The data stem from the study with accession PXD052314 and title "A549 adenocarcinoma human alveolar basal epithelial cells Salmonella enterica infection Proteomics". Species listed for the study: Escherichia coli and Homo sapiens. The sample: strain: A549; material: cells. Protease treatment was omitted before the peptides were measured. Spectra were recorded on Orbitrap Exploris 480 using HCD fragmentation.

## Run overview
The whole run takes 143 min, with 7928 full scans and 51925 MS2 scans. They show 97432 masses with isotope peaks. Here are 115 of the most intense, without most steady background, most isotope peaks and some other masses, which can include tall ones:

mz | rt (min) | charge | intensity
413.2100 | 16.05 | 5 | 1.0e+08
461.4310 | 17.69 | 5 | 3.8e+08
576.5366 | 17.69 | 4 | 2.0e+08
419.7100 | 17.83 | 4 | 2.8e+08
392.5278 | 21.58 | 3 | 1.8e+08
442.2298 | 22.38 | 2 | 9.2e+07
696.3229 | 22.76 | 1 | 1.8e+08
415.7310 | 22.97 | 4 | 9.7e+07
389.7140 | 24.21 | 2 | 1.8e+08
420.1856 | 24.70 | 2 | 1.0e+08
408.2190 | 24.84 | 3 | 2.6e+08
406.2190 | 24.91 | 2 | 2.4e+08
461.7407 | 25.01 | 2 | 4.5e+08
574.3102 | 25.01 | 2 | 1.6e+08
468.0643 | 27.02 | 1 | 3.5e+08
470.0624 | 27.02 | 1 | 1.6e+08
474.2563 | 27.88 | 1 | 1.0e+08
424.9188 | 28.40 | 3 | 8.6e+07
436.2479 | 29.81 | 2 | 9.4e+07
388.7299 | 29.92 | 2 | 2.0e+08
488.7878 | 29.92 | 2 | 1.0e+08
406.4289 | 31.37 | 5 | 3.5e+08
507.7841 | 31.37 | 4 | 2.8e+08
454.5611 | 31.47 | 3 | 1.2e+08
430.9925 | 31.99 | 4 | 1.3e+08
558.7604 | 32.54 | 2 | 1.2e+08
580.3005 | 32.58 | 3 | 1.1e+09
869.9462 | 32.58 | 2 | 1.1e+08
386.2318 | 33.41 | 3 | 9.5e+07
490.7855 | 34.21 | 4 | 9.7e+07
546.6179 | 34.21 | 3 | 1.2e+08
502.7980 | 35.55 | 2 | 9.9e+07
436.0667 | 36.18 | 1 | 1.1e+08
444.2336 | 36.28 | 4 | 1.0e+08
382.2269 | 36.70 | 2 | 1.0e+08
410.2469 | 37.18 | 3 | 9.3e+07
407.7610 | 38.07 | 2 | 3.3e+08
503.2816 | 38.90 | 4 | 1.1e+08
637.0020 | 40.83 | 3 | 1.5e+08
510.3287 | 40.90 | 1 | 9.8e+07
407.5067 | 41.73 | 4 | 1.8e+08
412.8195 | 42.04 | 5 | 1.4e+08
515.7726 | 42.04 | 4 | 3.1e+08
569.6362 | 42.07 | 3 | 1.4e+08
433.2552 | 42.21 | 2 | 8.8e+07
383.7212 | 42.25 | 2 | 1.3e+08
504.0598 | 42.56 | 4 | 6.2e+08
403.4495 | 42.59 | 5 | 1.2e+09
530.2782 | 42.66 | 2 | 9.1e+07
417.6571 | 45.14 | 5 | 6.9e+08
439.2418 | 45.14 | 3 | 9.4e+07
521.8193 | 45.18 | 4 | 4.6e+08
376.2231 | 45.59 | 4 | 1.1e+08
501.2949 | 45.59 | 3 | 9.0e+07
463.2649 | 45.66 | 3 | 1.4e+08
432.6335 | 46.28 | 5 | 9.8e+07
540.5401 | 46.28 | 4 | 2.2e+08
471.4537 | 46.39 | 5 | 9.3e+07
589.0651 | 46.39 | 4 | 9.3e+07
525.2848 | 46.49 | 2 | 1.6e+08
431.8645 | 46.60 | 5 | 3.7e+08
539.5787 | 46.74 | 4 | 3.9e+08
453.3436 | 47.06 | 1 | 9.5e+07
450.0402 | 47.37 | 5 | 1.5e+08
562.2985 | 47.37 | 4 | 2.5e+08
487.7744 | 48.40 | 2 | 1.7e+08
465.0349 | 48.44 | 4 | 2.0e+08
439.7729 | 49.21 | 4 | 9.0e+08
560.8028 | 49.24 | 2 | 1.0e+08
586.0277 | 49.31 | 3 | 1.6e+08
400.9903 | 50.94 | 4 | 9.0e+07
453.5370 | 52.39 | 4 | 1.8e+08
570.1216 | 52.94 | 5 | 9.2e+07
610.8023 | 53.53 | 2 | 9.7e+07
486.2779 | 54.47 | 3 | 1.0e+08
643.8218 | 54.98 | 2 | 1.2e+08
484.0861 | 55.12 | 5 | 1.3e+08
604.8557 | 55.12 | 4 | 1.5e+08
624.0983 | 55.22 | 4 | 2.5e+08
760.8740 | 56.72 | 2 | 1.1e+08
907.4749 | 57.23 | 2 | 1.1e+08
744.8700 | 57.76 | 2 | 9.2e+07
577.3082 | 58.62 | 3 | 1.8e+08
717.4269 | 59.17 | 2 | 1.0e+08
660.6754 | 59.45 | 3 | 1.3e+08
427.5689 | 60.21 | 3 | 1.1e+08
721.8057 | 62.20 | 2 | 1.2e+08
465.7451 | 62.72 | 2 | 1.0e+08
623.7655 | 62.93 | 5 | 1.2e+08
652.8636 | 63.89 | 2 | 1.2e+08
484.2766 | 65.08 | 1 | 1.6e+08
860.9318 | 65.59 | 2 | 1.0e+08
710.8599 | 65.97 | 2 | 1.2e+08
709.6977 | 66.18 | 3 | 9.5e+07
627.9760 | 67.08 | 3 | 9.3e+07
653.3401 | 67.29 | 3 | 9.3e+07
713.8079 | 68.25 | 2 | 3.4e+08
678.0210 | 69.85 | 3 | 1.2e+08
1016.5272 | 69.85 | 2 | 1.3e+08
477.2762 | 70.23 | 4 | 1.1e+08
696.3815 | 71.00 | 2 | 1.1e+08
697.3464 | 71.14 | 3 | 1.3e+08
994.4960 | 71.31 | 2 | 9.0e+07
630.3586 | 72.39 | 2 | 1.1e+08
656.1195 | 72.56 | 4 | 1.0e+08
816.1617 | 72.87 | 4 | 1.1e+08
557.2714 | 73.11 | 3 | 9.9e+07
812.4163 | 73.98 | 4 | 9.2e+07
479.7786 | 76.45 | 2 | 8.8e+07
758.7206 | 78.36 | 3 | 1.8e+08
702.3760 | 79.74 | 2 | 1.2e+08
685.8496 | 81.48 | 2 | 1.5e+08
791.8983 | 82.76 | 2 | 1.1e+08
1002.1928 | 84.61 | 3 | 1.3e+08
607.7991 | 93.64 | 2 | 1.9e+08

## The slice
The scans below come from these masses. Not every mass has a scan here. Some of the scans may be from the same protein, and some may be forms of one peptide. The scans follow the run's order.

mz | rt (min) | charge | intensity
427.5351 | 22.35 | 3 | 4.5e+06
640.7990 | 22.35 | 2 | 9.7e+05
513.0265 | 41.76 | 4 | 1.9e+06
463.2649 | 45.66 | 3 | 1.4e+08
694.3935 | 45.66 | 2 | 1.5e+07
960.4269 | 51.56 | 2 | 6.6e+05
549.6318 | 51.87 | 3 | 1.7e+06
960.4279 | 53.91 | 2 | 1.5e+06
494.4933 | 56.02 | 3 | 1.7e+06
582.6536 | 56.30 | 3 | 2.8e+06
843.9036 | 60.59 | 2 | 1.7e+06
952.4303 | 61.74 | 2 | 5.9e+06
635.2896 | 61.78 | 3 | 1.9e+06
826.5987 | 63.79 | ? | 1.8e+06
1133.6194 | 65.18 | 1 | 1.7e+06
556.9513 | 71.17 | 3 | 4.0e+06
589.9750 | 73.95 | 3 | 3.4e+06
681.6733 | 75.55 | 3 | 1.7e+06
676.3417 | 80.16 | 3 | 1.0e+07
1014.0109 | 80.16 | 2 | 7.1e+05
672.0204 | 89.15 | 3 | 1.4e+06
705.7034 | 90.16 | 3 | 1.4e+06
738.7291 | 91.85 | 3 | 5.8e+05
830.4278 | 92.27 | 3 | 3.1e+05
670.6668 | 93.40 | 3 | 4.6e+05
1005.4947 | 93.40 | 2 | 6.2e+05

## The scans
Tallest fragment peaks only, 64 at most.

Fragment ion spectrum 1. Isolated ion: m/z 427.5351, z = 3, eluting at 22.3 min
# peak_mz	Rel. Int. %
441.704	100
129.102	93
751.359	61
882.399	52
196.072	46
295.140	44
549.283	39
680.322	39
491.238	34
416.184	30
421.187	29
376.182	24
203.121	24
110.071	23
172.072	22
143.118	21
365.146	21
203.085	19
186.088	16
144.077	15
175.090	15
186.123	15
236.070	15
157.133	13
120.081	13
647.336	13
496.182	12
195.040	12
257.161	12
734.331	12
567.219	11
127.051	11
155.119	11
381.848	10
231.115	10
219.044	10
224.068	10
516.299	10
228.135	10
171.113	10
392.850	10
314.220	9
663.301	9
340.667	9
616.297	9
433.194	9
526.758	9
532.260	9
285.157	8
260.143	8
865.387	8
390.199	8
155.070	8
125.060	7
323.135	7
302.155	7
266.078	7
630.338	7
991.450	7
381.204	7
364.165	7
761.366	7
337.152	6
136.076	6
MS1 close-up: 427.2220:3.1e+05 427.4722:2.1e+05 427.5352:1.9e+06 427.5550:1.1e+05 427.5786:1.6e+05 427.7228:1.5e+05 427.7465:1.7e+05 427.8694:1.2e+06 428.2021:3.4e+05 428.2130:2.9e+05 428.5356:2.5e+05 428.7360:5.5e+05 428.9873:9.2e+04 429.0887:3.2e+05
Assignments: 236.070 -> y2, 364.165 -> y3, 421.187 -> y4, 549.283 -> y5, 680.322 -> y6, 340.667 -> y6++, 751.359 -> y7, 376.182 -> y7++, 882.399 -> y8, 441.704 -> y8++, 491.238 -> y9++, 526.758 -> y10++, 172.072 -> b2, 219.044 -> y2-NH3, 532.260 -> y5-NH3, 663.301 -> y6-NH3, 734.331 -> y7-NH3, 433.194 -> y8-NH3++, 144.077 -> a2, 143.118 -> int AV-CO, 171.113 -> int AV, 175.090 -> int MA-CO, 186.088 -> int GGA, 186.123 -> int KG, 203.085 -> int MA, 203.121 -> int VM-CO, 228.135 -> int GAV, 231.115 -> int VM, 260.143 -> int MK, 285.157 -> int GGAV, 302.155 -> int AVM, 314.220 -> int KGK
Leading candidate: NGGAVMAMKGKNC (99%)
Protein: Proteasome subunit beta type-3 (PSMB3, P49720)

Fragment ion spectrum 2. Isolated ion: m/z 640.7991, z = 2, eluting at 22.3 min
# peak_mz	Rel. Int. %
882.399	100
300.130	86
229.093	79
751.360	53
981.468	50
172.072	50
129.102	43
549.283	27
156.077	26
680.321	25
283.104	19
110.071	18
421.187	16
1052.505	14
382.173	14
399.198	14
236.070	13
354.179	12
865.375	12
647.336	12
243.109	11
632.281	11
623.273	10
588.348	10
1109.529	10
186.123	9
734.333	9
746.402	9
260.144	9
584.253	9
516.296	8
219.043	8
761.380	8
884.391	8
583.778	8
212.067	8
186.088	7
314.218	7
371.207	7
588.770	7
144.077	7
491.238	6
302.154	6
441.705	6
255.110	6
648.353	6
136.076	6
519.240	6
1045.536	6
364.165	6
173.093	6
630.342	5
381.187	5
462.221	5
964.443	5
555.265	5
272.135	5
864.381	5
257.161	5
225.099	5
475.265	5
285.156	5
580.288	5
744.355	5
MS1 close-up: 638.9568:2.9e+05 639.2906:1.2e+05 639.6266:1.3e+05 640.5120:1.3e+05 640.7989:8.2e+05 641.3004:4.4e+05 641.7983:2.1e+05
The same neutral mass as scan 1, at another charge and at about the same time. Shared peaks include that scan's y3, y4, y5, y6, y7, y8, y8++ and y9++.
Assignments: 236.070 -> y2, 364.165 -> y3, 421.187 -> y4, 549.283 -> y5, 680.321 -> y6, 751.360 -> y7, 882.399 -> y8, 441.705 -> y8++, 981.468 -> y9, 491.238 -> y9++, 1052.505 -> y10, 1109.529 -> y11, 555.265 -> y11++, 583.778 -> y12++, 172.072 -> b2, 229.093 -> b3, 300.130 -> b4, 399.198 -> b5, 1045.536 -> b11, 580.288 -> b12++, 219.043 -> y2-NH3, 734.333 -> y7-NH3, 865.375 -> y8-NH3, 964.443 -> y9-NH3, 212.067 -> b3-NH3, 283.104 -> b4-NH3, 381.187 -> b5-H2O, 382.173 -> b5-NH3, 584.253 -> b7-NH3, 144.077 -> a2, 272.135 -> a4, 371.207 -> a5, 632.281 -> p-NH3++, 186.088 -> int GGA, 186.123 -> int KG, 260.144 -> int MK, 285.156 -> int GGAV, 302.154 -> int AVM, 314.218 -> int KGK, 462.221 -> int MAMK
Leading candidate: NGGAVMAMKGKNC (99%)
Protein: Proteasome subunit beta type-3 (PSMB3, P49720)

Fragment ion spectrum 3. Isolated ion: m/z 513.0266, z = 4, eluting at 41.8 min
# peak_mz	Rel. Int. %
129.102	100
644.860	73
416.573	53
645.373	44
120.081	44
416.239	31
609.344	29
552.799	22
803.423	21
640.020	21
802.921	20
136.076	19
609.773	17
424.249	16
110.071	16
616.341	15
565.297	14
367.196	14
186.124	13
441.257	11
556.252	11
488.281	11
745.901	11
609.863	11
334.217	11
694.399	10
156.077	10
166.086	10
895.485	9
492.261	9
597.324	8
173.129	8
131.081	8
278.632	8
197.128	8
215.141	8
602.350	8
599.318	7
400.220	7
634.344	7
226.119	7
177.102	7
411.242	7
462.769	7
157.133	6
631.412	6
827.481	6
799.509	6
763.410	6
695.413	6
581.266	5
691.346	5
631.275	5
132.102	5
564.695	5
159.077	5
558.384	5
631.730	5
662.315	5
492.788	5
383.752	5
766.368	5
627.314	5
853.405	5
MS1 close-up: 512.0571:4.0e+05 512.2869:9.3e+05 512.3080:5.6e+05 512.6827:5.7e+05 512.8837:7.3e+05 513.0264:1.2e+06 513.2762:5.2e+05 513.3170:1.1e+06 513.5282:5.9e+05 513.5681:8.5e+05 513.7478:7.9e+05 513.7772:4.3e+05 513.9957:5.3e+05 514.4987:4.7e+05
Assignments: 424.249 -> y7++, 552.799 -> y10++, 609.344 -> y11++, 644.860 -> y12++, 694.399 -> y13++, 745.901 -> y14++, 802.921 -> y15++, 895.485 -> y17++, 597.324 -> y17+++, 640.020 -> y18+++, 662.315 -> b6, 120.081 -> F immonium, 803.423 -> y15++ iso1
Leading candidate: MKGKNCVAIAADRRFGIQA (99%)
Protein: Proteasome subunit beta type-3 (PSMB3, P49720)

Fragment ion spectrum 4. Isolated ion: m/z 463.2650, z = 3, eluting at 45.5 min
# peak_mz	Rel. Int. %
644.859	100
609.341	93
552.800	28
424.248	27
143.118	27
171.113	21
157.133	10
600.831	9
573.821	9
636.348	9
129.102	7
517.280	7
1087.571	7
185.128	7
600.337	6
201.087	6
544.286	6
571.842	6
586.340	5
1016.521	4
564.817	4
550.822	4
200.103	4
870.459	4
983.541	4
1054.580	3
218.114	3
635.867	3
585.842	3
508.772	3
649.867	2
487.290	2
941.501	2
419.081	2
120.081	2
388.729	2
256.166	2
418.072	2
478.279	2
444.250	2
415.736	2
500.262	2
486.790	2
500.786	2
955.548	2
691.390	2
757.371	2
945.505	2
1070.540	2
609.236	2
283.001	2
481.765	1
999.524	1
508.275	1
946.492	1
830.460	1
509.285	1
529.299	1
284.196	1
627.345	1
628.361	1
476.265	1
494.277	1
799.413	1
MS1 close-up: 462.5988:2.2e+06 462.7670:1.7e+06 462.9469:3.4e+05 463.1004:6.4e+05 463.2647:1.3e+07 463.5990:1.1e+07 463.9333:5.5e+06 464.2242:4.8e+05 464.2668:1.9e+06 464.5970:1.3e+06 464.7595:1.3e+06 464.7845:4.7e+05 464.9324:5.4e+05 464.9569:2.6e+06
Against scan 3, this peptide measures about 661.30 Da lighter. The peaks in common include that scan's y7++, y10++, y11++ and y12++.
Assignments: 218.114 -> y2, 691.390 -> y6, 424.248 -> y7++, 481.765 -> y8++, 517.280 -> y9++, 552.800 -> y10++, 609.341 -> y11++, 644.859 -> y12++, 171.113 -> b2, 284.196 -> b3, 500.786 -> b9++, 529.299 -> b10++, 585.842 -> b11++, 649.867 -> b12++, 200.103 -> y2-H2O, 201.087 -> y2-NH3, 830.460 -> y7-NH3, 415.736 -> y7-NH3++, 1016.521 -> y9-NH3, 508.275 -> y9-H2O++, 508.772 -> y9-NH3++, 1087.571 -> y10-NH3, 544.286 -> y10-NH3++, 600.337 -> y11-H2O++, 600.831 -> y11-NH3++, 636.348 -> y12-NH3++, 983.541 -> b9-NH3, 143.118 -> a2, 157.133 -> int AI-CO, 185.128 -> int AI, 256.166 -> int AIA, 120.081 -> F immonium
Leading candidate: VAIAADRRFGIQA (99%)
Protein: Proteasome subunit beta type-3 (PSMB3, P49720)

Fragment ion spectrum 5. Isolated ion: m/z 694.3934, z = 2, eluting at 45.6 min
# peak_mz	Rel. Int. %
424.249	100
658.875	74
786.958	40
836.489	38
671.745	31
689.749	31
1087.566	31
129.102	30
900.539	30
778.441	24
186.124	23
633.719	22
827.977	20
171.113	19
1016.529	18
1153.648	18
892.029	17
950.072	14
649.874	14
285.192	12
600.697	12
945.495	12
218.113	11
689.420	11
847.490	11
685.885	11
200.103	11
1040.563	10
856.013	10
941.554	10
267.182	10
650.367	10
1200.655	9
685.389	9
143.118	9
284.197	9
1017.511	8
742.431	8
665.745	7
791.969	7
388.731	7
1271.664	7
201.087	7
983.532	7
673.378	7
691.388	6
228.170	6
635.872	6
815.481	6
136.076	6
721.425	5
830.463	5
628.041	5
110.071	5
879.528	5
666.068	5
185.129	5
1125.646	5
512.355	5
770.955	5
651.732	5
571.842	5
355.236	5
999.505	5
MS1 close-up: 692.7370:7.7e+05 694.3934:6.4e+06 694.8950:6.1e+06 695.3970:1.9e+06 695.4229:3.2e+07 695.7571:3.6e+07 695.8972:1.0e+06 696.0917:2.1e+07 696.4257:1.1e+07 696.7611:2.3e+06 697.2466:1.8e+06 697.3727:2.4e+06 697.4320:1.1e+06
Same neutral mass as scan 4, in a different charge state and at about the same time. Recurring here: scan 4's b2, b3, b12++, y2, y6 and y7++.
Assignments: 218.113 -> y2, 691.388 -> y6, 847.490 -> y7, 424.249 -> y7++, 171.113 -> b2, 284.197 -> b3, 355.236 -> b4, 649.874 -> b12++, 200.103 -> y2-H2O, 201.087 -> y2-NH3, 830.463 -> y7-NH3, 945.495 -> y8-NH3, 1016.529 -> y9-NH3, 1087.566 -> y10-NH3, 1200.655 -> y11-NH3, 1040.563 -> b10-NH3, 1153.648 -> b11-NH3, 143.118 -> a2, 685.389 -> p-H2O++, 685.885 -> p-NH3++
Leading candidate: VAIAADRRFGIQA (99%)
Protein: Proteasome subunit beta type-3 (PSMB3, P49720)

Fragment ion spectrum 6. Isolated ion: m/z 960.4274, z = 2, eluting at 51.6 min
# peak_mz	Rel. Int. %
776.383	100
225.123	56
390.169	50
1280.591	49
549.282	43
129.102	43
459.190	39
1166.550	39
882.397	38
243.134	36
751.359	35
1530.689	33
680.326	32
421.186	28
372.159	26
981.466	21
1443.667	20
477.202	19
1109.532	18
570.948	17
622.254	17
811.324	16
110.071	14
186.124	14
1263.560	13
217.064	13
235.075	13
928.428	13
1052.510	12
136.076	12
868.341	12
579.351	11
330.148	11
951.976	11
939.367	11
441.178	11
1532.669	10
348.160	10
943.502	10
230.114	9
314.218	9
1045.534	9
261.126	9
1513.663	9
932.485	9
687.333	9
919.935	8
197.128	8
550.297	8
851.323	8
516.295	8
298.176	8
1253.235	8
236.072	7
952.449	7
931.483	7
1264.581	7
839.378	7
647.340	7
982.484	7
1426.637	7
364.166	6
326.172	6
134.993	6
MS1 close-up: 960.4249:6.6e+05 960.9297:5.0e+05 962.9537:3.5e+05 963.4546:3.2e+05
Relative to scan 2, this peptide measures about 639.26 Da heavier. Recurring here: that scan's y4, y5, y6, y7, y8, y9, y10 and y11. Moved by the same mass: scan 2's b2 to 811.324 (b7 here), b3 to 868.341 (b8 here).
Assignments: 236.072 -> y2, 364.166 -> y3, 421.186 -> y4, 549.282 -> y5, 680.326 -> y6, 751.359 -> y7, 882.397 -> y8, 981.466 -> y9, 1052.510 -> y10, 1109.532 -> y11, 1166.550 -> y12, 1280.591 -> y13, 1443.667 -> y14, 1530.689 -> y15, 243.134 -> b2, 390.169 -> b3, 477.202 -> b4, 811.324 -> b7, 868.341 -> b8, 1263.560 -> y13-NH3, 1426.637 -> y14-NH3, 1513.663 -> y15-NH3, 225.123 -> b2-H2O, 326.172 -> b3-CH4SO, 372.159 -> b3-H2O, 459.190 -> b4-H2O, 622.254 -> b5-H2O, 851.323 -> b8-NH3, 928.428 -> p-CH4SO++, 186.124 -> int KG, 217.064 -> int M[Oxidation]S-H2O, 235.075 -> int M[Oxidation]S, 261.126 -> int IM[Oxidation], 314.218 -> int KGK, 330.148 -> int IM[Oxidation]S-H2O, 348.160 -> int IM[Oxidation]S, 136.076 -> Y immonium
Leading candidate: [Acetyl]-SIM[Oxidation]SYNGGAVMAMKGKNC (99%)
Protein: Proteasome subunit beta type-3 (PSMB3, P49720)

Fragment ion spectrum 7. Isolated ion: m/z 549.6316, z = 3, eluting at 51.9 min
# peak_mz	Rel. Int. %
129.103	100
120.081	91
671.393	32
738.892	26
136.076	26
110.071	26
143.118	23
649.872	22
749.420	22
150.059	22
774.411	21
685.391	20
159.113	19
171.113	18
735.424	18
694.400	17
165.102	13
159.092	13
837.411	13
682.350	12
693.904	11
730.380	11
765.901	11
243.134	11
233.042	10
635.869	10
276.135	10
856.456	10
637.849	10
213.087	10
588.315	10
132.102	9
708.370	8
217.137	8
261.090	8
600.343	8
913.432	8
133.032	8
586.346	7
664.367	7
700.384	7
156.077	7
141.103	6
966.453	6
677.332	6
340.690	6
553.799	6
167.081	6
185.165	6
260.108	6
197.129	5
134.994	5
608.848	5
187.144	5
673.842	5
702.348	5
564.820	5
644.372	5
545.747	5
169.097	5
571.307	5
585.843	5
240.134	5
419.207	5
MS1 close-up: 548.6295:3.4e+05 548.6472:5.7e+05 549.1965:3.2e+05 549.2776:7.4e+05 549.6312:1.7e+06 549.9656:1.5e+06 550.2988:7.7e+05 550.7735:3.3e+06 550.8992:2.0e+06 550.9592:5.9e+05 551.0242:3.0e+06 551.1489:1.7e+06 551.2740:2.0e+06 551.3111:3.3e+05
Against scan 4, the neutral mass is about 259.10 Da heavier. Recurring here: scan 4's b2, b11++ and b12++. Shifted by that mass, divided by the ion's charge: that scan's y7++ to 553.799 (y9++ here), y10++ to 682.350 (y12++ here), y11++ to 738.892 (y13++ here), y12++ to 774.411 (y14++ here).
Assignments: 150.059 -> y1, 553.799 -> y9++, 682.350 -> y12++, 738.892 -> y13++, 774.411 -> y14++, 171.113 -> b2, 585.843 -> b11++, 649.872 -> b12++, 685.391 -> b13++, 749.420 -> b14++, 260.108 -> y2-H2O, 261.090 -> y2-NH3, 673.842 -> y12-NH3++, 730.380 -> y13-NH3++, 765.901 -> y14-NH3++, 340.690 -> b7-NH3++, 143.118 -> a2, 120.081 -> F immonium
Leading candidate: VAIAADRRFGIQAQM (99%)
Protein: Proteasome subunit beta type-3 (PSMB3, P49720)

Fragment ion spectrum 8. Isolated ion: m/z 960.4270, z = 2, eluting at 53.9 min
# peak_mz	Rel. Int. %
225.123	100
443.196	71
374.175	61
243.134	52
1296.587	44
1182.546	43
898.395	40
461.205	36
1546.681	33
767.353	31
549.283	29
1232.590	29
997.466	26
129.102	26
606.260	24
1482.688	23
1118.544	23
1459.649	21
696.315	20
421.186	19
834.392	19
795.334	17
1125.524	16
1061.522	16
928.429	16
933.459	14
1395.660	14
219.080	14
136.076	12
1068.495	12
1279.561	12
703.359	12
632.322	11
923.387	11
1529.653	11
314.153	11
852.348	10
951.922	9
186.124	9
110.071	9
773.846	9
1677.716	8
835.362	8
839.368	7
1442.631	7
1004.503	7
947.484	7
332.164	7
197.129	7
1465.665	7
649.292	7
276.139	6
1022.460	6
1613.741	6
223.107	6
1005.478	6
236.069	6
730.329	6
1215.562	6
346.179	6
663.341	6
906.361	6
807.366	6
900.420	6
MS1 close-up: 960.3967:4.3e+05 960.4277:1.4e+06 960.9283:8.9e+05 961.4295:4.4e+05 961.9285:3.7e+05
The same precursor as scan 6, but 2 min later. A modification may sit on another residue here, which would move the fragments between the two sites. The peaks in common include scan 6's b2, y2, y4 and y5.
Assignments: 236.069 -> y2, 421.186 -> y4, 549.283 -> y5, 696.315 -> y6, 767.353 -> y7, 898.395 -> y8, 997.466 -> y9, 1068.495 -> y10, 1125.524 -> y11, 1182.546 -> y12, 1296.587 -> y13, 1459.649 -> y14, 730.329 -> y14++, 1546.681 -> y15, 773.846 -> y15++, 1677.716 -> y16, 839.368 -> y16++, 243.134 -> b2, 374.175 -> b3, 461.205 -> b4, 795.334 -> b7, 852.348 -> b8, 923.387 -> b9, 1022.460 -> b10, 632.322 -> y6-CH4SO, 703.359 -> y7-CH4SO, 933.459 -> y9-CH4SO, 1004.503 -> y10-CH4SO, 1061.522 -> y11-CH4SO, 1118.544 -> y12-CH4SO, 1232.590 -> y13-CH4SO, 1279.561 -> y13-NH3, 1395.660 -> y14-CH4SO, 1442.631 -> y14-NH3, 1482.688 -> y15-CH4SO, 1529.653 -> y15-NH3, 807.366 -> y16-CH4SO++, 225.123 -> b2-H2O, 443.196 -> b4-H2O, 606.260 -> b5-H2O, 906.361 -> b9-NH3, 834.392 -> b16-NH3++, 346.179 -> a3, 928.429 -> p-CH4SO++, 951.922 -> p-NH3++, 186.124 -> int KG, 219.080 -> int MS, 276.139 -> int M[Oxidation]K, 314.153 -> int IMS-H2O, 332.164 -> int IMS, 136.076 -> Y immonium
Leading candidate: [Acetyl]-SIMSYNGGAVMAM[Oxidation]KGKNC (99%)
Protein: Proteasome subunit beta type-3 (PSMB3, P49720)

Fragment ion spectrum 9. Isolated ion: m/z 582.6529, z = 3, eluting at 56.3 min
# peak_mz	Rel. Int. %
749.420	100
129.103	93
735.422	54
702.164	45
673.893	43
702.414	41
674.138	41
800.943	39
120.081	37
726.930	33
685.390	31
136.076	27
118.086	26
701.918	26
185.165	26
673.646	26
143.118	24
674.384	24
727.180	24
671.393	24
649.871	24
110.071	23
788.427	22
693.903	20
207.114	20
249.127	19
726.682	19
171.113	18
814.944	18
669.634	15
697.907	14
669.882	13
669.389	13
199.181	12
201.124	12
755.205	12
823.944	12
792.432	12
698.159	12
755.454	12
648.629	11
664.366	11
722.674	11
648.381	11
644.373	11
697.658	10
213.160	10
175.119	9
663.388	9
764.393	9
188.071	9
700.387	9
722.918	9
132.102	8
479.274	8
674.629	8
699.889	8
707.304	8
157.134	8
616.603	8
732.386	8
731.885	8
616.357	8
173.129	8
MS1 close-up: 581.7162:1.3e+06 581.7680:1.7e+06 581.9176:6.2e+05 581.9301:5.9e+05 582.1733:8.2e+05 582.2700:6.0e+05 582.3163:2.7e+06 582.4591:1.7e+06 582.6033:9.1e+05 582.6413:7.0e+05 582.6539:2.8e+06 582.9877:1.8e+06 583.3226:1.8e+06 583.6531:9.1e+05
Against scan 7, the neutral mass is about 99.06 Da heavier. The peaks in common include that scan's b2, b12++, b13++ and b14++. Shifted by that mass, divided by the ion's charge: that scan's y1 to 249.127 (y2 here), y12++ to 731.885 (y13++ here), y13++ to 788.427 (y14++ here), y14++ to 823.944 (y15++ here).
Assignments: 118.086 -> y1, 249.127 -> y2, 731.885 -> y13++, 788.427 -> y14++, 823.944 -> y15++, 171.113 -> b2, 649.871 -> b12++, 685.390 -> b13++, 749.420 -> b14++, 814.944 -> b15++, 143.118 -> a2, 120.081 -> F immonium, 732.386 -> y13++ iso1
Leading candidate: VAIAADRRFGIQAQMV (90%)
Protein: Proteasome subunit beta type-3 (PSMB3, P49720)

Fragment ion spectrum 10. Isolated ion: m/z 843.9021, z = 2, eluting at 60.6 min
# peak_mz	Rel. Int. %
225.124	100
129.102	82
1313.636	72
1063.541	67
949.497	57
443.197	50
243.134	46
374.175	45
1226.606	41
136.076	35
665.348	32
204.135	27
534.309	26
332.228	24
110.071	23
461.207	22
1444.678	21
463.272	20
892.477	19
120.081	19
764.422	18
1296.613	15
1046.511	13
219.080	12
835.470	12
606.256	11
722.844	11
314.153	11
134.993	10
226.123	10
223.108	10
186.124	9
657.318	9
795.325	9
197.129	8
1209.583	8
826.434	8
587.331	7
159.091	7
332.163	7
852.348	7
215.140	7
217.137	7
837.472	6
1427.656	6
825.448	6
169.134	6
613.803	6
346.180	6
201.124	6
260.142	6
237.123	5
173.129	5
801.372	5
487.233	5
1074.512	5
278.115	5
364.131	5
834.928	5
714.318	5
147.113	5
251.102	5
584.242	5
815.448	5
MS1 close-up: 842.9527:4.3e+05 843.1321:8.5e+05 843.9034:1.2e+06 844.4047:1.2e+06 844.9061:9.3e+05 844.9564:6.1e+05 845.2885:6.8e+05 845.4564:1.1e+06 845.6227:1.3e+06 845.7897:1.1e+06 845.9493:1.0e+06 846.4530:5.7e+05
Against scan 8, the neutral mass is about 233.05 Da lighter. Shared peaks include scan 8's b2, b3 and b4. Shifted by that mass: scan 8's y6 to 463.272 (y4 here), y7 to 534.309 (y5 here), y8 to 665.348 (y6 here), y9 to 764.422 (y7 here), y11 to 892.477 (y9 here).
Assignments: 147.113 -> y1, 204.135 -> y2, 332.228 -> y3, 463.272 -> y4, 534.309 -> y5, 665.348 -> y6, 764.422 -> y7, 892.477 -> y9, 949.497 -> y10, 1063.541 -> y11, 1226.606 -> y12, 613.803 -> y12++, 1313.636 -> y13, 657.318 -> y13++, 1444.678 -> y14, 722.844 -> y14++, 243.134 -> b2, 374.175 -> b3, 461.207 -> b4, 129.102 -> y1-H2O, 186.124 -> y2-H2O, 1046.511 -> y11-NH3, 1209.583 -> y12-NH3, 1296.613 -> y13-NH3, 1427.656 -> y14-NH3, 225.124 -> b2-H2O, 443.197 -> b4-H2O, 606.256 -> b5-H2O, 215.140 -> a2, 346.180 -> a3, 219.080 -> int MS, 223.108 -> int SY-CO, 251.102 -> int SY, 260.142 -> int MK, 278.115 -> int YN, 314.153 -> int IMS-H2O, 332.163 -> int IMS, 136.076 -> Y immonium
Leading candidate: [Acetyl]-SIMSYNGGAVMAMKGK (99%)
Protein: Proteasome subunit beta type-3 (PSMB3, P49720)

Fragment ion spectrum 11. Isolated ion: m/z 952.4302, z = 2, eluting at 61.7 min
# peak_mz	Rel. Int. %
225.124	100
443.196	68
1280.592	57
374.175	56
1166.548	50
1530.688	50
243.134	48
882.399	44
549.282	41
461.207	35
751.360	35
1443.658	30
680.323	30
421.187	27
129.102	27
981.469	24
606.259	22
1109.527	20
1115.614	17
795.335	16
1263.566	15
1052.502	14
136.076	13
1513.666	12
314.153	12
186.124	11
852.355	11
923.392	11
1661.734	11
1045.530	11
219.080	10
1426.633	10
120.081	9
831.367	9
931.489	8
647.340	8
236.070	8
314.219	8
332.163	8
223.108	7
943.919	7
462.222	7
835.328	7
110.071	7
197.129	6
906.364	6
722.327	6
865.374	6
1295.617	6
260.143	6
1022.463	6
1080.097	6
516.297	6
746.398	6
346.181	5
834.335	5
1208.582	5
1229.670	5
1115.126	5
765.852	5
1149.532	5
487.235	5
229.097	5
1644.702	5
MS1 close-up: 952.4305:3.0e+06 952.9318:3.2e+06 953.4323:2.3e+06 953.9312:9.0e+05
Against scan 8, this peptide measures about 15.99 Da lighter. The peaks in common include that scan's b4, b7, b8, b9, b10, y2, y4 and y5. Moved by the same mass: that scan's y6 to 680.323, y7 to 751.360, y8 to 882.399, y9 to 981.469, y10 to 1052.502.
Assignments: 236.070 -> y2, 421.187 -> y4, 549.282 -> y5, 680.323 -> y6, 751.360 -> y7, 882.399 -> y8, 981.469 -> y9, 1052.502 -> y10, 1109.527 -> y11, 1166.548 -> y12, 1280.592 -> y13, 1443.658 -> y14, 722.327 -> y14++, 1530.688 -> y15, 765.852 -> y15++, 1661.734 -> y16, 831.367 -> y16++, 243.134 -> b2, 374.175 -> b3, 461.207 -> b4, 795.335 -> b7, 852.355 -> b8, 923.392 -> b9, 1022.463 -> b10, 865.374 -> y8-NH3, 1149.532 -> y12-NH3, 1263.566 -> y13-NH3, 1426.633 -> y14-NH3, 1513.666 -> y15-NH3, 1644.702 -> y16-NH3, 225.124 -> b2-H2O, 443.196 -> b4-H2O, 606.259 -> b5-H2O, 835.328 -> b8-NH3, 906.364 -> b9-NH3, 346.181 -> a3, 943.919 -> p-NH3++, 186.124 -> int KG, 219.080 -> int MS, 260.143 -> int MK, 314.153 -> int IMS-H2O, 314.219 -> int KGK, 332.163 -> int IMS, 462.222 -> int MAMK, 136.076 -> Y immonium
Leading candidate: [Acetyl]-SIMSYNGGAVMAMKGKNC (99%)
Protein: Proteasome subunit beta type-3 (PSMB3, P49720)

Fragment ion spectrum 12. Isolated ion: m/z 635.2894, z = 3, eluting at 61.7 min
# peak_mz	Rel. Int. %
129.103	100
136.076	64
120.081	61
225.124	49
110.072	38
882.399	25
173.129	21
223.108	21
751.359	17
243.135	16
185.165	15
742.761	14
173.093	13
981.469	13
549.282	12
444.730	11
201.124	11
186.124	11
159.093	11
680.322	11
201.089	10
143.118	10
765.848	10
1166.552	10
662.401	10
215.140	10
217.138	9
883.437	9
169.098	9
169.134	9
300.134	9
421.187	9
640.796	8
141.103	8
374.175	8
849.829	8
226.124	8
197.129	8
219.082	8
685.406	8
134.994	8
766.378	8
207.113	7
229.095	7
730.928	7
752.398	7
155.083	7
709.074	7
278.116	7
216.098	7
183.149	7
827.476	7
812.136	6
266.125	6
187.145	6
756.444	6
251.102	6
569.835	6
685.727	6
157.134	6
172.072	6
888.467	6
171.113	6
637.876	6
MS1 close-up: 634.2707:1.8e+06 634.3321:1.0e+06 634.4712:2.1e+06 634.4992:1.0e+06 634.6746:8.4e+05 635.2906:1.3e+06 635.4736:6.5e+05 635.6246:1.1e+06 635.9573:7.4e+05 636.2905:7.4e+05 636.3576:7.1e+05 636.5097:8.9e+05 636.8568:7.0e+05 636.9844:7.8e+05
Same neutral mass as scan 11, at another charge and at about the same time. Recurring here: that scan's y4, y5, y6, y7, y8, y9, y12 and y15++.
Assignments: 421.187 -> y4, 549.282 -> y5, 680.322 -> y6, 751.359 -> y7, 882.399 -> y8, 981.469 -> y9, 1166.552 -> y12, 640.796 -> y13++, 765.848 -> y15++, 243.135 -> b2, 374.175 -> b3, 225.124 -> b2-H2O, 215.140 -> a2, 229.095 -> int NGG, 136.076 -> Y immonium
Leading candidate: [Acetyl]-SIMSYNGGAVMAMKGKNC (99%)
Protein: Proteasome subunit beta type-3 (PSMB3, P49720)

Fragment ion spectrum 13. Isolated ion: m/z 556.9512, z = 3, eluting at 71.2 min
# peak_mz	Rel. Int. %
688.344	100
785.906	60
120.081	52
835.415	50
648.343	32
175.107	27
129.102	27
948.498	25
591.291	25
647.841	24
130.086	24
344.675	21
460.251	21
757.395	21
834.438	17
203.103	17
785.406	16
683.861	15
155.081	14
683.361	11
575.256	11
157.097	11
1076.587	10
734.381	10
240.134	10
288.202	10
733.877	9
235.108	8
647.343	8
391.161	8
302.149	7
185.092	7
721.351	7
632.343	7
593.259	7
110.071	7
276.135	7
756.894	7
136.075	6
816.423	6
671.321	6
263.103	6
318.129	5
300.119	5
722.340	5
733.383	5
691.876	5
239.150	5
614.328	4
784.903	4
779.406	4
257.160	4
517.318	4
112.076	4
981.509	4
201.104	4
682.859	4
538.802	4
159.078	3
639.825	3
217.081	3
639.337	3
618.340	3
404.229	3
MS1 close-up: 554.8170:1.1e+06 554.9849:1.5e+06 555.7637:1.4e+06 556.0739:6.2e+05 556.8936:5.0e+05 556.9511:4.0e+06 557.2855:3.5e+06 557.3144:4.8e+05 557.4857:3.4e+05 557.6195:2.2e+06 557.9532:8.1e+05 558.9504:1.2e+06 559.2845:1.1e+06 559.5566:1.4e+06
Assignments: 288.202 -> y2, 460.251 -> y4, 591.291 -> y5, 688.344 -> y6, 344.675 -> y6++, 835.415 -> y7, 948.498 -> y8, 1076.587 -> y9, 538.802 -> y9++, 733.877 -> y12++, 203.103 -> b2, 318.129 -> b3, 593.259 -> b5, 721.351 -> b6, 834.438 -> b7, 981.509 -> b8, 671.321 -> y6-NH3, 185.092 -> b2-H2O, 300.119 -> b3-H2O, 816.423 -> b7-H2O, 175.107 -> a2, 217.081 -> int TD, 235.108 -> int DF-CO, 257.160 -> int QK, 263.103 -> int DF, 276.135 -> int FQ, 391.161 -> int DFQ, 404.229 -> int FQK, 120.081 -> F immonium, 734.381 -> y12++ iso1
Leading candidate: TTDFQKIFPMGDRL (99%)
Protein: Proteasome subunit beta type-3 (PSMB3, P49720)

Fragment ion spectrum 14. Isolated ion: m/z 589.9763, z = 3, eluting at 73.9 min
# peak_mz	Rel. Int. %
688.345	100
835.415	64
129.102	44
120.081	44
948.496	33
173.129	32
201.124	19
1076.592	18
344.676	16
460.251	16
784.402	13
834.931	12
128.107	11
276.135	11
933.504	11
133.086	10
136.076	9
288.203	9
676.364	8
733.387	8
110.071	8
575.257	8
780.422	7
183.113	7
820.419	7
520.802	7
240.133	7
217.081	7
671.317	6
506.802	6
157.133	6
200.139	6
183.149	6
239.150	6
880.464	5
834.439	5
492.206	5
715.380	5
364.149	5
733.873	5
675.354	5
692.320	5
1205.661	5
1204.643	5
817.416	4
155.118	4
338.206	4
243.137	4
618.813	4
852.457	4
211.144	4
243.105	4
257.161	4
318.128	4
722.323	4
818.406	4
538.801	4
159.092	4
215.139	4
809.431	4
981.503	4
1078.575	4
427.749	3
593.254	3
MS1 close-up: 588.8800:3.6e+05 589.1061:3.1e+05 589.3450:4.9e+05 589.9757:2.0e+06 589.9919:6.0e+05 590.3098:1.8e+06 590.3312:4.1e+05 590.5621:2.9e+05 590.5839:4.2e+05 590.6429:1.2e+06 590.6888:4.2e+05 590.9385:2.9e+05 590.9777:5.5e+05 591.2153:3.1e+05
Against scan 13, the neutral mass is about 99.08 Da heavier. Shared peaks include that scan's y4, y6, y6++, y7, y8, y9, y9++ and y12++. Moved by the same mass: that scan's b5 to 692.320 (b6 here), b6 to 820.419 (b7 here), b7 to 933.504 (b8 here).
Assignments: 288.203 -> y2, 460.251 -> y4, 688.345 -> y6, 344.676 -> y6++, 835.415 -> y7, 948.496 -> y8, 1076.592 -> y9, 538.801 -> y9++, 1204.643 -> y10, 676.364 -> y11++, 733.873 -> y12++, 784.402 -> y13++, 834.931 -> y14++, 201.124 -> b2, 692.320 -> b6, 820.419 -> b7, 933.504 -> b8, 671.317 -> y6-NH3, 183.113 -> b2-H2O, 173.129 -> a2, 217.081 -> int TD, 257.161 -> int QK, 276.135 -> int FQ, 318.128 -> int TTD, 364.149 -> int TDF, 492.206 -> int TDFQ, 120.081 -> F immonium
Leading candidate: VTTDFQKIFPMGDRL (99%)
Protein: Proteasome subunit beta type-3 (PSMB3, P49720)

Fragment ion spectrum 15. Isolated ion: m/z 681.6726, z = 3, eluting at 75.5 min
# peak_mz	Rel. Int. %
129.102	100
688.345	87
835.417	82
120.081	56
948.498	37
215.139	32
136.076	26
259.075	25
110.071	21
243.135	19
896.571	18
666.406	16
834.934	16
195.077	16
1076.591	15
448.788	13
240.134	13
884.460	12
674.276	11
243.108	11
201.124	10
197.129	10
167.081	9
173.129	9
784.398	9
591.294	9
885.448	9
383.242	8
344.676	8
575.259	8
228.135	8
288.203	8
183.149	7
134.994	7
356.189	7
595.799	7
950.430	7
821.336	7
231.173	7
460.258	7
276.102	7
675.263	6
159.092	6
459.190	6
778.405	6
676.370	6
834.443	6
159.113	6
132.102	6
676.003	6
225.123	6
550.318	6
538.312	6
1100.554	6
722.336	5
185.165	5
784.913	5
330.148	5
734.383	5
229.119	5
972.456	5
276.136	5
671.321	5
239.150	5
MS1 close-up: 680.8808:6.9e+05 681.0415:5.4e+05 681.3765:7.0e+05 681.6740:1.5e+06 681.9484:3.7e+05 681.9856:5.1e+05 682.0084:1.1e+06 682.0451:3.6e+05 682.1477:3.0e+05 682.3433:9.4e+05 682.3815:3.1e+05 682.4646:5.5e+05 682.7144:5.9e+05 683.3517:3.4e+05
Relative to scan 14, the neutral mass is about 275.09 Da heavier. Recurring here: that scan's y6, y6++, y7, y8, y9, y11++, y13++ and y14++.
Assignments: 132.102 -> y1, 288.203 -> y2, 460.258 -> y4, 591.294 -> y5, 688.345 -> y6, 344.676 -> y6++, 835.417 -> y7, 948.498 -> y8, 1076.591 -> y9, 676.370 -> y11++, 784.398 -> y13++, 834.934 -> y14++, 884.460 -> y15++, 276.102 -> b2, 671.321 -> y6-NH3, 259.075 -> b2-NH3, 459.190 -> b4-NH3, 674.276 -> b6-H2O, 675.263 -> b6-NH3, 595.799 -> b10-H2O++, 676.003 -> p-NH3+++, 173.129 -> int VT-CO, 201.124 -> int VT, 276.136 -> int FQ, 120.081 -> F immonium
Leading candidate: QM[Oxidation]VTTDFQKIFPMGDRL (99%)
Protein: Proteasome subunit beta type-3 (PSMB3, P49720)

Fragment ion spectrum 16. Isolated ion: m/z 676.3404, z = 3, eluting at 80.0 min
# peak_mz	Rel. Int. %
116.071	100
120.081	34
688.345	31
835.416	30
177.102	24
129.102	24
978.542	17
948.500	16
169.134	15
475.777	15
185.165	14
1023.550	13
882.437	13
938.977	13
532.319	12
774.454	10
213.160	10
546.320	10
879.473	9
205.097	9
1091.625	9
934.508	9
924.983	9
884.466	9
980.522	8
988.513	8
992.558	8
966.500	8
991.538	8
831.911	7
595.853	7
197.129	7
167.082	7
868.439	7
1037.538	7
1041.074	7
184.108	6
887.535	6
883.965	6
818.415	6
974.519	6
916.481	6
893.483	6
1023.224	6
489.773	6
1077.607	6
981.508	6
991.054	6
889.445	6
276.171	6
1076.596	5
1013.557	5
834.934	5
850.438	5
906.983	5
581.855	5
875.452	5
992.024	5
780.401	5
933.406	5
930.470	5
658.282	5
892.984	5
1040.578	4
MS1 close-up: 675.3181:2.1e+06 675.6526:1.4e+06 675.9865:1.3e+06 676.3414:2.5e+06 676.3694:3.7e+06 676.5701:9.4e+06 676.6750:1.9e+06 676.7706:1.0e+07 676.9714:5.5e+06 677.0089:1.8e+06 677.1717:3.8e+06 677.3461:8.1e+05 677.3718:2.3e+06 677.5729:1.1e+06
Compared with scan 15, this peptide measures about 16.00 Da lighter. The peaks in common include scan 15's y6, y7, y8, y9, y14++ and y15++.
Assignments: 688.345 -> y6, 835.416 -> y7, 948.500 -> y8, 1076.596 -> y9, 834.934 -> y14++, 884.466 -> y15++, 875.452 -> y15-H2O++, 658.282 -> b6-H2O, 933.406 -> b8-H2O, 120.081 -> F immonium, 1077.607 -> y9 iso1
Leading candidate: QMVTTDFQKIFPMGDRL (90%)
Protein: Proteasome subunit beta type-3 (PSMB3, P49720)

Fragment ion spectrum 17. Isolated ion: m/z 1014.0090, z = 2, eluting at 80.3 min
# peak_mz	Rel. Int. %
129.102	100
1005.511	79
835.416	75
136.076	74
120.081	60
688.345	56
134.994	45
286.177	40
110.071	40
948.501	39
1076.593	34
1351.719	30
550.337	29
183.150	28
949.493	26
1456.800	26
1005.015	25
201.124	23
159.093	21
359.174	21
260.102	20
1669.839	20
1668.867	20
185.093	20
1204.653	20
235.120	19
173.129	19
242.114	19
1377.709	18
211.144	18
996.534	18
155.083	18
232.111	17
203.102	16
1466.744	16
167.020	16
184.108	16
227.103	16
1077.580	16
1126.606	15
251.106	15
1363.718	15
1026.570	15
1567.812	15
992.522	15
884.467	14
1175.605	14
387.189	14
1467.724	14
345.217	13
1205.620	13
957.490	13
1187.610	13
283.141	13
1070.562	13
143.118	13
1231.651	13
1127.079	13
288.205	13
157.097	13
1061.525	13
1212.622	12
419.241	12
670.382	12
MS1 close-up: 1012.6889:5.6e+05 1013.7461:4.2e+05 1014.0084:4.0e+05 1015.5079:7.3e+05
The same neutral mass as scan 16, at another charge and at about the same time. The peaks in common include that scan's y6, y7, y8, y9 and y15++.
Assignments: 288.205 -> y2, 688.345 -> y6, 835.416 -> y7, 948.501 -> y8, 1076.593 -> y9, 1204.653 -> y10, 1351.719 -> y11, 1466.744 -> y12, 1567.812 -> y13, 1668.867 -> y14, 884.467 -> y15++, 260.102 -> b2, 359.174 -> b3, 1187.610 -> y10-NH3, 1061.525 -> b9-H2O, 232.111 -> a2, 1005.015 -> p-H2O++, 1005.511 -> p-NH3++, 120.081 -> F immonium
Leading candidate: QMVTTDFQKIFPMGDRL (99%)
Protein: Proteasome subunit beta type-3 (PSMB3, P49720)

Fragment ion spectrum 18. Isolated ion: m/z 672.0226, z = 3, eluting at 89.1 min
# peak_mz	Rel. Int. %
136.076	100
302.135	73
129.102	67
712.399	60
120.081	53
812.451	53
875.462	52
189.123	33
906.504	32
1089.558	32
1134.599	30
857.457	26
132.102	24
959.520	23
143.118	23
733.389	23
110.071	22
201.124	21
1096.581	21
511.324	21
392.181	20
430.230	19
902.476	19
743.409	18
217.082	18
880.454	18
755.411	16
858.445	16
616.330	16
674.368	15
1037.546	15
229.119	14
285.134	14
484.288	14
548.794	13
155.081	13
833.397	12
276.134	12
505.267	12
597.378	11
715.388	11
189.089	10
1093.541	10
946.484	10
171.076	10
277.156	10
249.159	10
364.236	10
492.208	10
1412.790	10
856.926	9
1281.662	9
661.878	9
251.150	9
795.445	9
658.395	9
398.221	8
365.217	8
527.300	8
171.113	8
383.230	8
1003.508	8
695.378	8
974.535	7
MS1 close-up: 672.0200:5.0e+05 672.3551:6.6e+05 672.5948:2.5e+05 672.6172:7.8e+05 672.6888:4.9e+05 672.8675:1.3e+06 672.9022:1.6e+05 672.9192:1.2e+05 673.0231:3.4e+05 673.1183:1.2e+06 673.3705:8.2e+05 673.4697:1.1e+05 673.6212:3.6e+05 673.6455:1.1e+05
Assignments: 132.102 -> y1, 189.123 -> y2, 906.504 -> y8, 1037.546 -> y9, 1134.599 -> y10, 1281.662 -> y11, 217.082 -> b2, 492.208 -> b4, 733.389 -> b6, 880.454 -> b7, 856.926 -> b14++, 171.113 -> y2-H2O, 189.089 -> a2, 120.081 -> F immonium, 136.076 -> Y immonium
Leading candidate: TDFQKIFPMGDRLYIGL (99%)
Protein: Proteasome subunit beta type-3 (PSMB3, P49720)
Probably co-isolated: KNLQLDYVDLYLIHFPVSVKPGE, charge 4, m/z 672.62; its peaks: 302.135 -> y3, 430.230 -> y4, 484.288 -> b4, 616.330 -> y6, 712.399 -> b6, 812.451 -> y8, 875.462 -> b7, 959.520 -> y9, 974.535 -> b8, 1089.558 -> b9, 1096.581 -> y10

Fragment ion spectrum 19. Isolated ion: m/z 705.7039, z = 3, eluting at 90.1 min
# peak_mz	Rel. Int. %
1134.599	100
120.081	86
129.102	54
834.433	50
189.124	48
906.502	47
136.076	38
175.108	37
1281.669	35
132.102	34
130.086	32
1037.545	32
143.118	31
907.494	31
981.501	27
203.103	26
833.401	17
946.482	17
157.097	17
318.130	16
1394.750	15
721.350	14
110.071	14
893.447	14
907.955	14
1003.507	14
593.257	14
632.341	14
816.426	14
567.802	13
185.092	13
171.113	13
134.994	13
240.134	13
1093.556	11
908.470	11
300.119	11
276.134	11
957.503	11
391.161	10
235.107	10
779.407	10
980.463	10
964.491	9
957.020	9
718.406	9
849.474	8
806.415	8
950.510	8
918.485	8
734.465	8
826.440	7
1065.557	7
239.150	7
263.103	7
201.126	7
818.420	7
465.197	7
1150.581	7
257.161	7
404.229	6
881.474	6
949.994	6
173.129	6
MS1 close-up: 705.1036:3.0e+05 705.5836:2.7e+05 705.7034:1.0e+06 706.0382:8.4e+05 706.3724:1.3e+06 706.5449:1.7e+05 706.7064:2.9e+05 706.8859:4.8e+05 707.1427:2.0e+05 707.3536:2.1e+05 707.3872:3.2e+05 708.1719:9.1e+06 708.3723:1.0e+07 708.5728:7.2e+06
Against scan 18, this peptide measures about 101.04 Da heavier. Shared peaks include scan 18's y1, y2, y8, y9, y10 and y11. Moved by the same mass: scan 18's b2 to 318.130 (b3 here), b4 to 593.257 (b5 here), b6 to 834.433 (b7 here), b7 to 981.501 (b8 here).
Assignments: 132.102 -> y1, 189.124 -> y2, 906.502 -> y8, 1037.545 -> y9, 1134.599 -> y10, 567.802 -> y10++, 1281.669 -> y11, 1394.750 -> y12, 203.103 -> b2, 318.130 -> b3, 465.197 -> b4, 593.257 -> b5, 721.350 -> b6, 834.433 -> b7, 981.501 -> b8, 171.113 -> y2-H2O, 185.092 -> b2-H2O, 300.119 -> b3-H2O, 816.426 -> b7-H2O, 175.108 -> a2, 235.107 -> int DF-CO, 257.161 -> int QK, 263.103 -> int DF, 276.134 -> int FQ, 391.161 -> int DFQ, 404.229 -> int FQK, 120.081 -> F immonium, 136.076 -> Y immonium
Leading candidate: TTDFQKIFPMGDRLYIGL (99%)
Protein: Proteasome subunit beta type-3 (PSMB3, P49720)

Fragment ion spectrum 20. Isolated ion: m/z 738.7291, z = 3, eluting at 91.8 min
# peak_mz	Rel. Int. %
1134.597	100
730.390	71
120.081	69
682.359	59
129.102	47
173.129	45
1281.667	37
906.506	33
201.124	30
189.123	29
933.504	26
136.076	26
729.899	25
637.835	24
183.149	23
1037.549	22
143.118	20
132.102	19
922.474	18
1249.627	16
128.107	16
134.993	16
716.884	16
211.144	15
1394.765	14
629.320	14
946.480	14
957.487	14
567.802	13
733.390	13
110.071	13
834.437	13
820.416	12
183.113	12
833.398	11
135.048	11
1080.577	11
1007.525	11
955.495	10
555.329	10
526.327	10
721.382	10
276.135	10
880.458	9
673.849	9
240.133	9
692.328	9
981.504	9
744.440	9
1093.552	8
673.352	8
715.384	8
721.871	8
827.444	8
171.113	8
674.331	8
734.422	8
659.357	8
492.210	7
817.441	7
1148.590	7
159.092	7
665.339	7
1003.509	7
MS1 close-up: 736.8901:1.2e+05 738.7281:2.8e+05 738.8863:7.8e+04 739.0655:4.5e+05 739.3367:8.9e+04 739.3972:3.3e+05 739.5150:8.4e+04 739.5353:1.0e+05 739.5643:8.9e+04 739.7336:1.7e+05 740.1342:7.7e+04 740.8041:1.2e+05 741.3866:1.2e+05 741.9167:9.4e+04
Relative to scan 19, this peptide measures about 99.08 Da heavier. Shared peaks include scan 19's y1, y2, y8, y9, y10, y10++, y11 and y12. Shifted by that mass: that scan's b5 to 692.328 (b6 here), b6 to 820.416 (b7 here), b7 to 933.504 (b8 here), b8 to 1080.577 (b9 here).
Assignments: 132.102 -> y1, 189.123 -> y2, 906.506 -> y8, 1037.549 -> y9, 1134.597 -> y10, 567.802 -> y10++, 1281.667 -> y11, 1394.765 -> y12, 1007.525 -> y17++, 201.124 -> b2, 692.328 -> b6, 820.416 -> b7, 933.504 -> b8, 1080.577 -> b9, 171.113 -> y2-H2O, 817.441 -> y14-NH3++, 183.113 -> b2-H2O, 173.129 -> a2, 276.135 -> int FQ, 492.210 -> int TDFQ, 120.081 -> F immonium, 136.076 -> Y immonium
Leading candidate: VTTDFQKIFPMGDRLYIGL (99%)
Protein: Proteasome subunit beta type-3 (PSMB3, P49720)

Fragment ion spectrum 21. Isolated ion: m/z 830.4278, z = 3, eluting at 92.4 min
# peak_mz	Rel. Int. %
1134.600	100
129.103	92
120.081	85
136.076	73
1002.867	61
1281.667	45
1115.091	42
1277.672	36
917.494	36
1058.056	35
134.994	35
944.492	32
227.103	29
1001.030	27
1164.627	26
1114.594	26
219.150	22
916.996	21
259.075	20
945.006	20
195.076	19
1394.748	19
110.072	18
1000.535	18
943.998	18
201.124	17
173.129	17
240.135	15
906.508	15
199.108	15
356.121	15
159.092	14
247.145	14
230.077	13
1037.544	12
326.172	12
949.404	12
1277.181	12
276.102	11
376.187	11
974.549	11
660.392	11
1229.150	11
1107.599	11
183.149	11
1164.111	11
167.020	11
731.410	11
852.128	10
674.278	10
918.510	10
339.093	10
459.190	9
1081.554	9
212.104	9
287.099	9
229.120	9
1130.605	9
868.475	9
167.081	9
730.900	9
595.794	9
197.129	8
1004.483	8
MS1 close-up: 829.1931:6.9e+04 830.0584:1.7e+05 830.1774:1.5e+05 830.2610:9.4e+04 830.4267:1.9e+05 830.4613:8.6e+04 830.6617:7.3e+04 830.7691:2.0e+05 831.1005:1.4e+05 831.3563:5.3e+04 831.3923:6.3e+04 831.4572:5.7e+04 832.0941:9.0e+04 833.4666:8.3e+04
Against scan 15, this peptide measures about 446.27 Da heavier. Shared peaks include that scan's b2. Moved by the same mass: scan 15's y4 to 906.508 (y8 here), y5 to 1037.544 (y9 here), y6 to 1134.600 (y10 here), y7 to 1281.667 (y11 here), y8 to 1394.748 (y12 here).
Assignments: 906.508 -> y8, 1037.544 -> y9, 1134.600 -> y10, 1281.667 -> y11, 1394.748 -> y12, 1058.056 -> y18++, 1107.599 -> y19++, 276.102 -> b2, 212.104 -> b2-CH4SO, 259.075 -> b2-NH3, 459.190 -> b4-NH3, 674.278 -> b6-H2O, 949.404 -> b8-H2O, 595.794 -> b10-H2O++, 1004.483 -> b17-NH3++, 120.081 -> F immonium, 136.076 -> Y immonium
Leading candidate: QM[Oxidation]VTTDFQKIFPMGDRLYIGL (90%)
Protein: Proteasome subunit beta type-3 (PSMB3, P49720)

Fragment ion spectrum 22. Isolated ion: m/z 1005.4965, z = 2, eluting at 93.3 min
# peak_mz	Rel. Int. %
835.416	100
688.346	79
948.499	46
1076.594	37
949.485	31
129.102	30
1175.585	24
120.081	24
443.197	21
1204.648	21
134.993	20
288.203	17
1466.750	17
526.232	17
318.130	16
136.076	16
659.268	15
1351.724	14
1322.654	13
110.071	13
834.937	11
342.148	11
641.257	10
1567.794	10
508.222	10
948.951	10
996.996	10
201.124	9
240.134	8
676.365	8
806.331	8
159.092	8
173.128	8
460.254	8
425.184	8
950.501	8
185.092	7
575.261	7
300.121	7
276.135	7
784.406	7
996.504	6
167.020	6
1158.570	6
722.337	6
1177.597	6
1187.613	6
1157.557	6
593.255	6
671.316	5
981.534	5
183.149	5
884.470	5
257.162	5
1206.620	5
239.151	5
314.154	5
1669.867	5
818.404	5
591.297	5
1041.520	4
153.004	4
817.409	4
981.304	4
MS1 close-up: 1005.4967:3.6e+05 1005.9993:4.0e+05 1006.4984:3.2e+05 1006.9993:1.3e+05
Relative to scan 16, this peptide measures about 17.02 Da lighter. The peaks in common include scan 16's y6, y7, y8, y9, y14++ and y15++.
Assignments: 288.203 -> y2, 460.254 -> y4, 591.297 -> y5, 688.346 -> y6, 835.416 -> y7, 948.499 -> y8, 1076.594 -> y9, 1204.648 -> y10, 1351.724 -> y11, 676.365 -> y11++, 1466.750 -> y12, 1567.794 -> y13, 784.406 -> y13++, 834.937 -> y14++, 884.470 -> y15++, 342.148 -> b3, 443.197 -> b4, 659.268 -> b6, 806.331 -> b7, 1175.585 -> b10, 1322.654 -> b11, 671.316 -> y6-NH3, 817.409 -> y7-H2O, 1187.613 -> y10-NH3, 425.184 -> b4-H2O, 526.232 -> b5-H2O, 641.257 -> b6-H2O, 1157.557 -> b10-H2O, 1158.570 -> b10-NH3, 314.154 -> a3, 996.504 -> p-H2O++, 996.996 -> p-NH3++, 173.128 -> int VT-CO, 201.124 -> int VT, 257.162 -> int QK, 276.135 -> int FQ, 300.121 -> int TTD-H2O, 318.130 -> int TTD, 120.081 -> F immonium
Leading candidate: [Gln->pyro-Glu]-QMVTTDFQKIFPMGDRL (99%)
Protein: Proteasome subunit beta type-3 (PSMB3, P49720)

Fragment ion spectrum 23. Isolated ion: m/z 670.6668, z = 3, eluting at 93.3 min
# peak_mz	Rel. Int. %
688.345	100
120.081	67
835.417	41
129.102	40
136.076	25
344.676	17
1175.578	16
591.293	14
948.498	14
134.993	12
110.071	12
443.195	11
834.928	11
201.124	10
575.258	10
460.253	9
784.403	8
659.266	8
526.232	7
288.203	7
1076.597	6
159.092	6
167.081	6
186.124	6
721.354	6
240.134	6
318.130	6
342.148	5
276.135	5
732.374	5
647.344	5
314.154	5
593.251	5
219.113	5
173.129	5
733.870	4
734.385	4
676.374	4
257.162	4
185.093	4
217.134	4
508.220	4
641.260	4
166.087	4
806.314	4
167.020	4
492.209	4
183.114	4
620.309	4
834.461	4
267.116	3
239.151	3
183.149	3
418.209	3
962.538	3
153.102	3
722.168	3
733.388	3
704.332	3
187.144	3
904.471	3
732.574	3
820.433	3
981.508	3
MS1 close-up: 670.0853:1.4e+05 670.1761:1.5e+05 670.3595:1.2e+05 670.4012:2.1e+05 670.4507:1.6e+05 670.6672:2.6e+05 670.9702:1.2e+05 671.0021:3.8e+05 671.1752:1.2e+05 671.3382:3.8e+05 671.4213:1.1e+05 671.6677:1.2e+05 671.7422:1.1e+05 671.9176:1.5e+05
The same neutral mass as scan 22, in a different charge state and at about the same time. The peaks in common include that scan's y5, y6, y7, y8, y9, y11++, y13++ and y14++.
Assignments: 288.203 -> y2, 460.253 -> y4, 591.293 -> y5, 688.345 -> y6, 344.676 -> y6++, 835.417 -> y7, 418.209 -> y7++, 948.498 -> y8, 1076.597 -> y9, 676.374 -> y11++, 733.870 -> y12++, 784.403 -> y13++, 834.928 -> y14++, 342.148 -> b3, 443.195 -> b4, 659.266 -> b6, 1175.578 -> b10, 526.232 -> b5-H2O, 641.260 -> b6-H2O, 314.154 -> a3, 173.129 -> int VT-CO, 183.114 -> int VT-H2O, 201.124 -> int VT, 257.162 -> int QK, 276.135 -> int FQ, 318.130 -> int TTD, 492.209 -> int TDFQ, 120.081 -> F immonium
Leading candidate: [Gln->pyro-Glu]-QMVTTDFQKIFPMGDRL (99%)
Protein: Proteasome subunit beta type-3 (PSMB3, P49720)

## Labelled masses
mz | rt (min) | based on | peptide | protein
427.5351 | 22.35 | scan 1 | NGGAVMAMKGKNC | PSMB3
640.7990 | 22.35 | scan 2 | NGGAVMAMKGKNC | PSMB3
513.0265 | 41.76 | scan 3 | MKGKNCVAIAADRRFGIQA | PSMB3
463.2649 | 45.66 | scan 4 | VAIAADRRFGIQA | PSMB3
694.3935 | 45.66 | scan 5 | VAIAADRRFGIQA | PSMB3
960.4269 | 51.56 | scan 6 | [Acetyl]-SIM[Oxidation]SYNGGAVMAMKGKNC | PSMB3
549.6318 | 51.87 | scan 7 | VAIAADRRFGIQAQM | PSMB3
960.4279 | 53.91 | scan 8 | [Acetyl]-SIMSYNGGAVMAM[Oxidation]KGKNC | PSMB3
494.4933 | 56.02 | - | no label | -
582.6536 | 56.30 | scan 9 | VAIAADRRFGIQAQMV | PSMB3
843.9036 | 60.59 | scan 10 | [Acetyl]-SIMSYNGGAVMAMKGK | PSMB3
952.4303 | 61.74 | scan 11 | [Acetyl]-SIMSYNGGAVMAMKGKNC | PSMB3
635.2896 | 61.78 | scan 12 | [Acetyl]-SIMSYNGGAVMAMKGKNC | PSMB3
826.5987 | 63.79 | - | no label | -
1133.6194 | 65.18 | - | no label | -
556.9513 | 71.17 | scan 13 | TTDFQKIFPMGDRL | PSMB3
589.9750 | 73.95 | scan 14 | VTTDFQKIFPMGDRL | PSMB3
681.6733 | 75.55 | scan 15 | QM[Oxidation]VTTDFQKIFPMGDRL | PSMB3
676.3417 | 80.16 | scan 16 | QMVTTDFQKIFPMGDRL | PSMB3
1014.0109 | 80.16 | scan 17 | QMVTTDFQKIFPMGDRL | PSMB3
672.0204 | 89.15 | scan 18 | TDFQKIFPMGDRLYIGL | PSMB3
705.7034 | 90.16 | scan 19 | TTDFQKIFPMGDRLYIGL | PSMB3
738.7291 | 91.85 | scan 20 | VTTDFQKIFPMGDRLYIGL | PSMB3
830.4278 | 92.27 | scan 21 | QM[Oxidation]VTTDFQKIFPMGDRLYIGL | PSMB3
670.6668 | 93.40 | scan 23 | [Gln->pyro-Glu]-QMVTTDFQKIFPMGDRL | PSMB3
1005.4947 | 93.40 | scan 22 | [Gln->pyro-Glu]-QMVTTDFQKIFPMGDRL | PSMB3

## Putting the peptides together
- Scans 1, 2, 3, 4, 5, 6, 7, 8, 9, 10, 11, 12, 13, 14, 15, 16, 17, 18, 19, 20, 21, 22 and 23: 14 peptides of Proteasome subunit beta type-3 (PSMB3, P49720). These scans cover residues 2-53 of its 205 residues.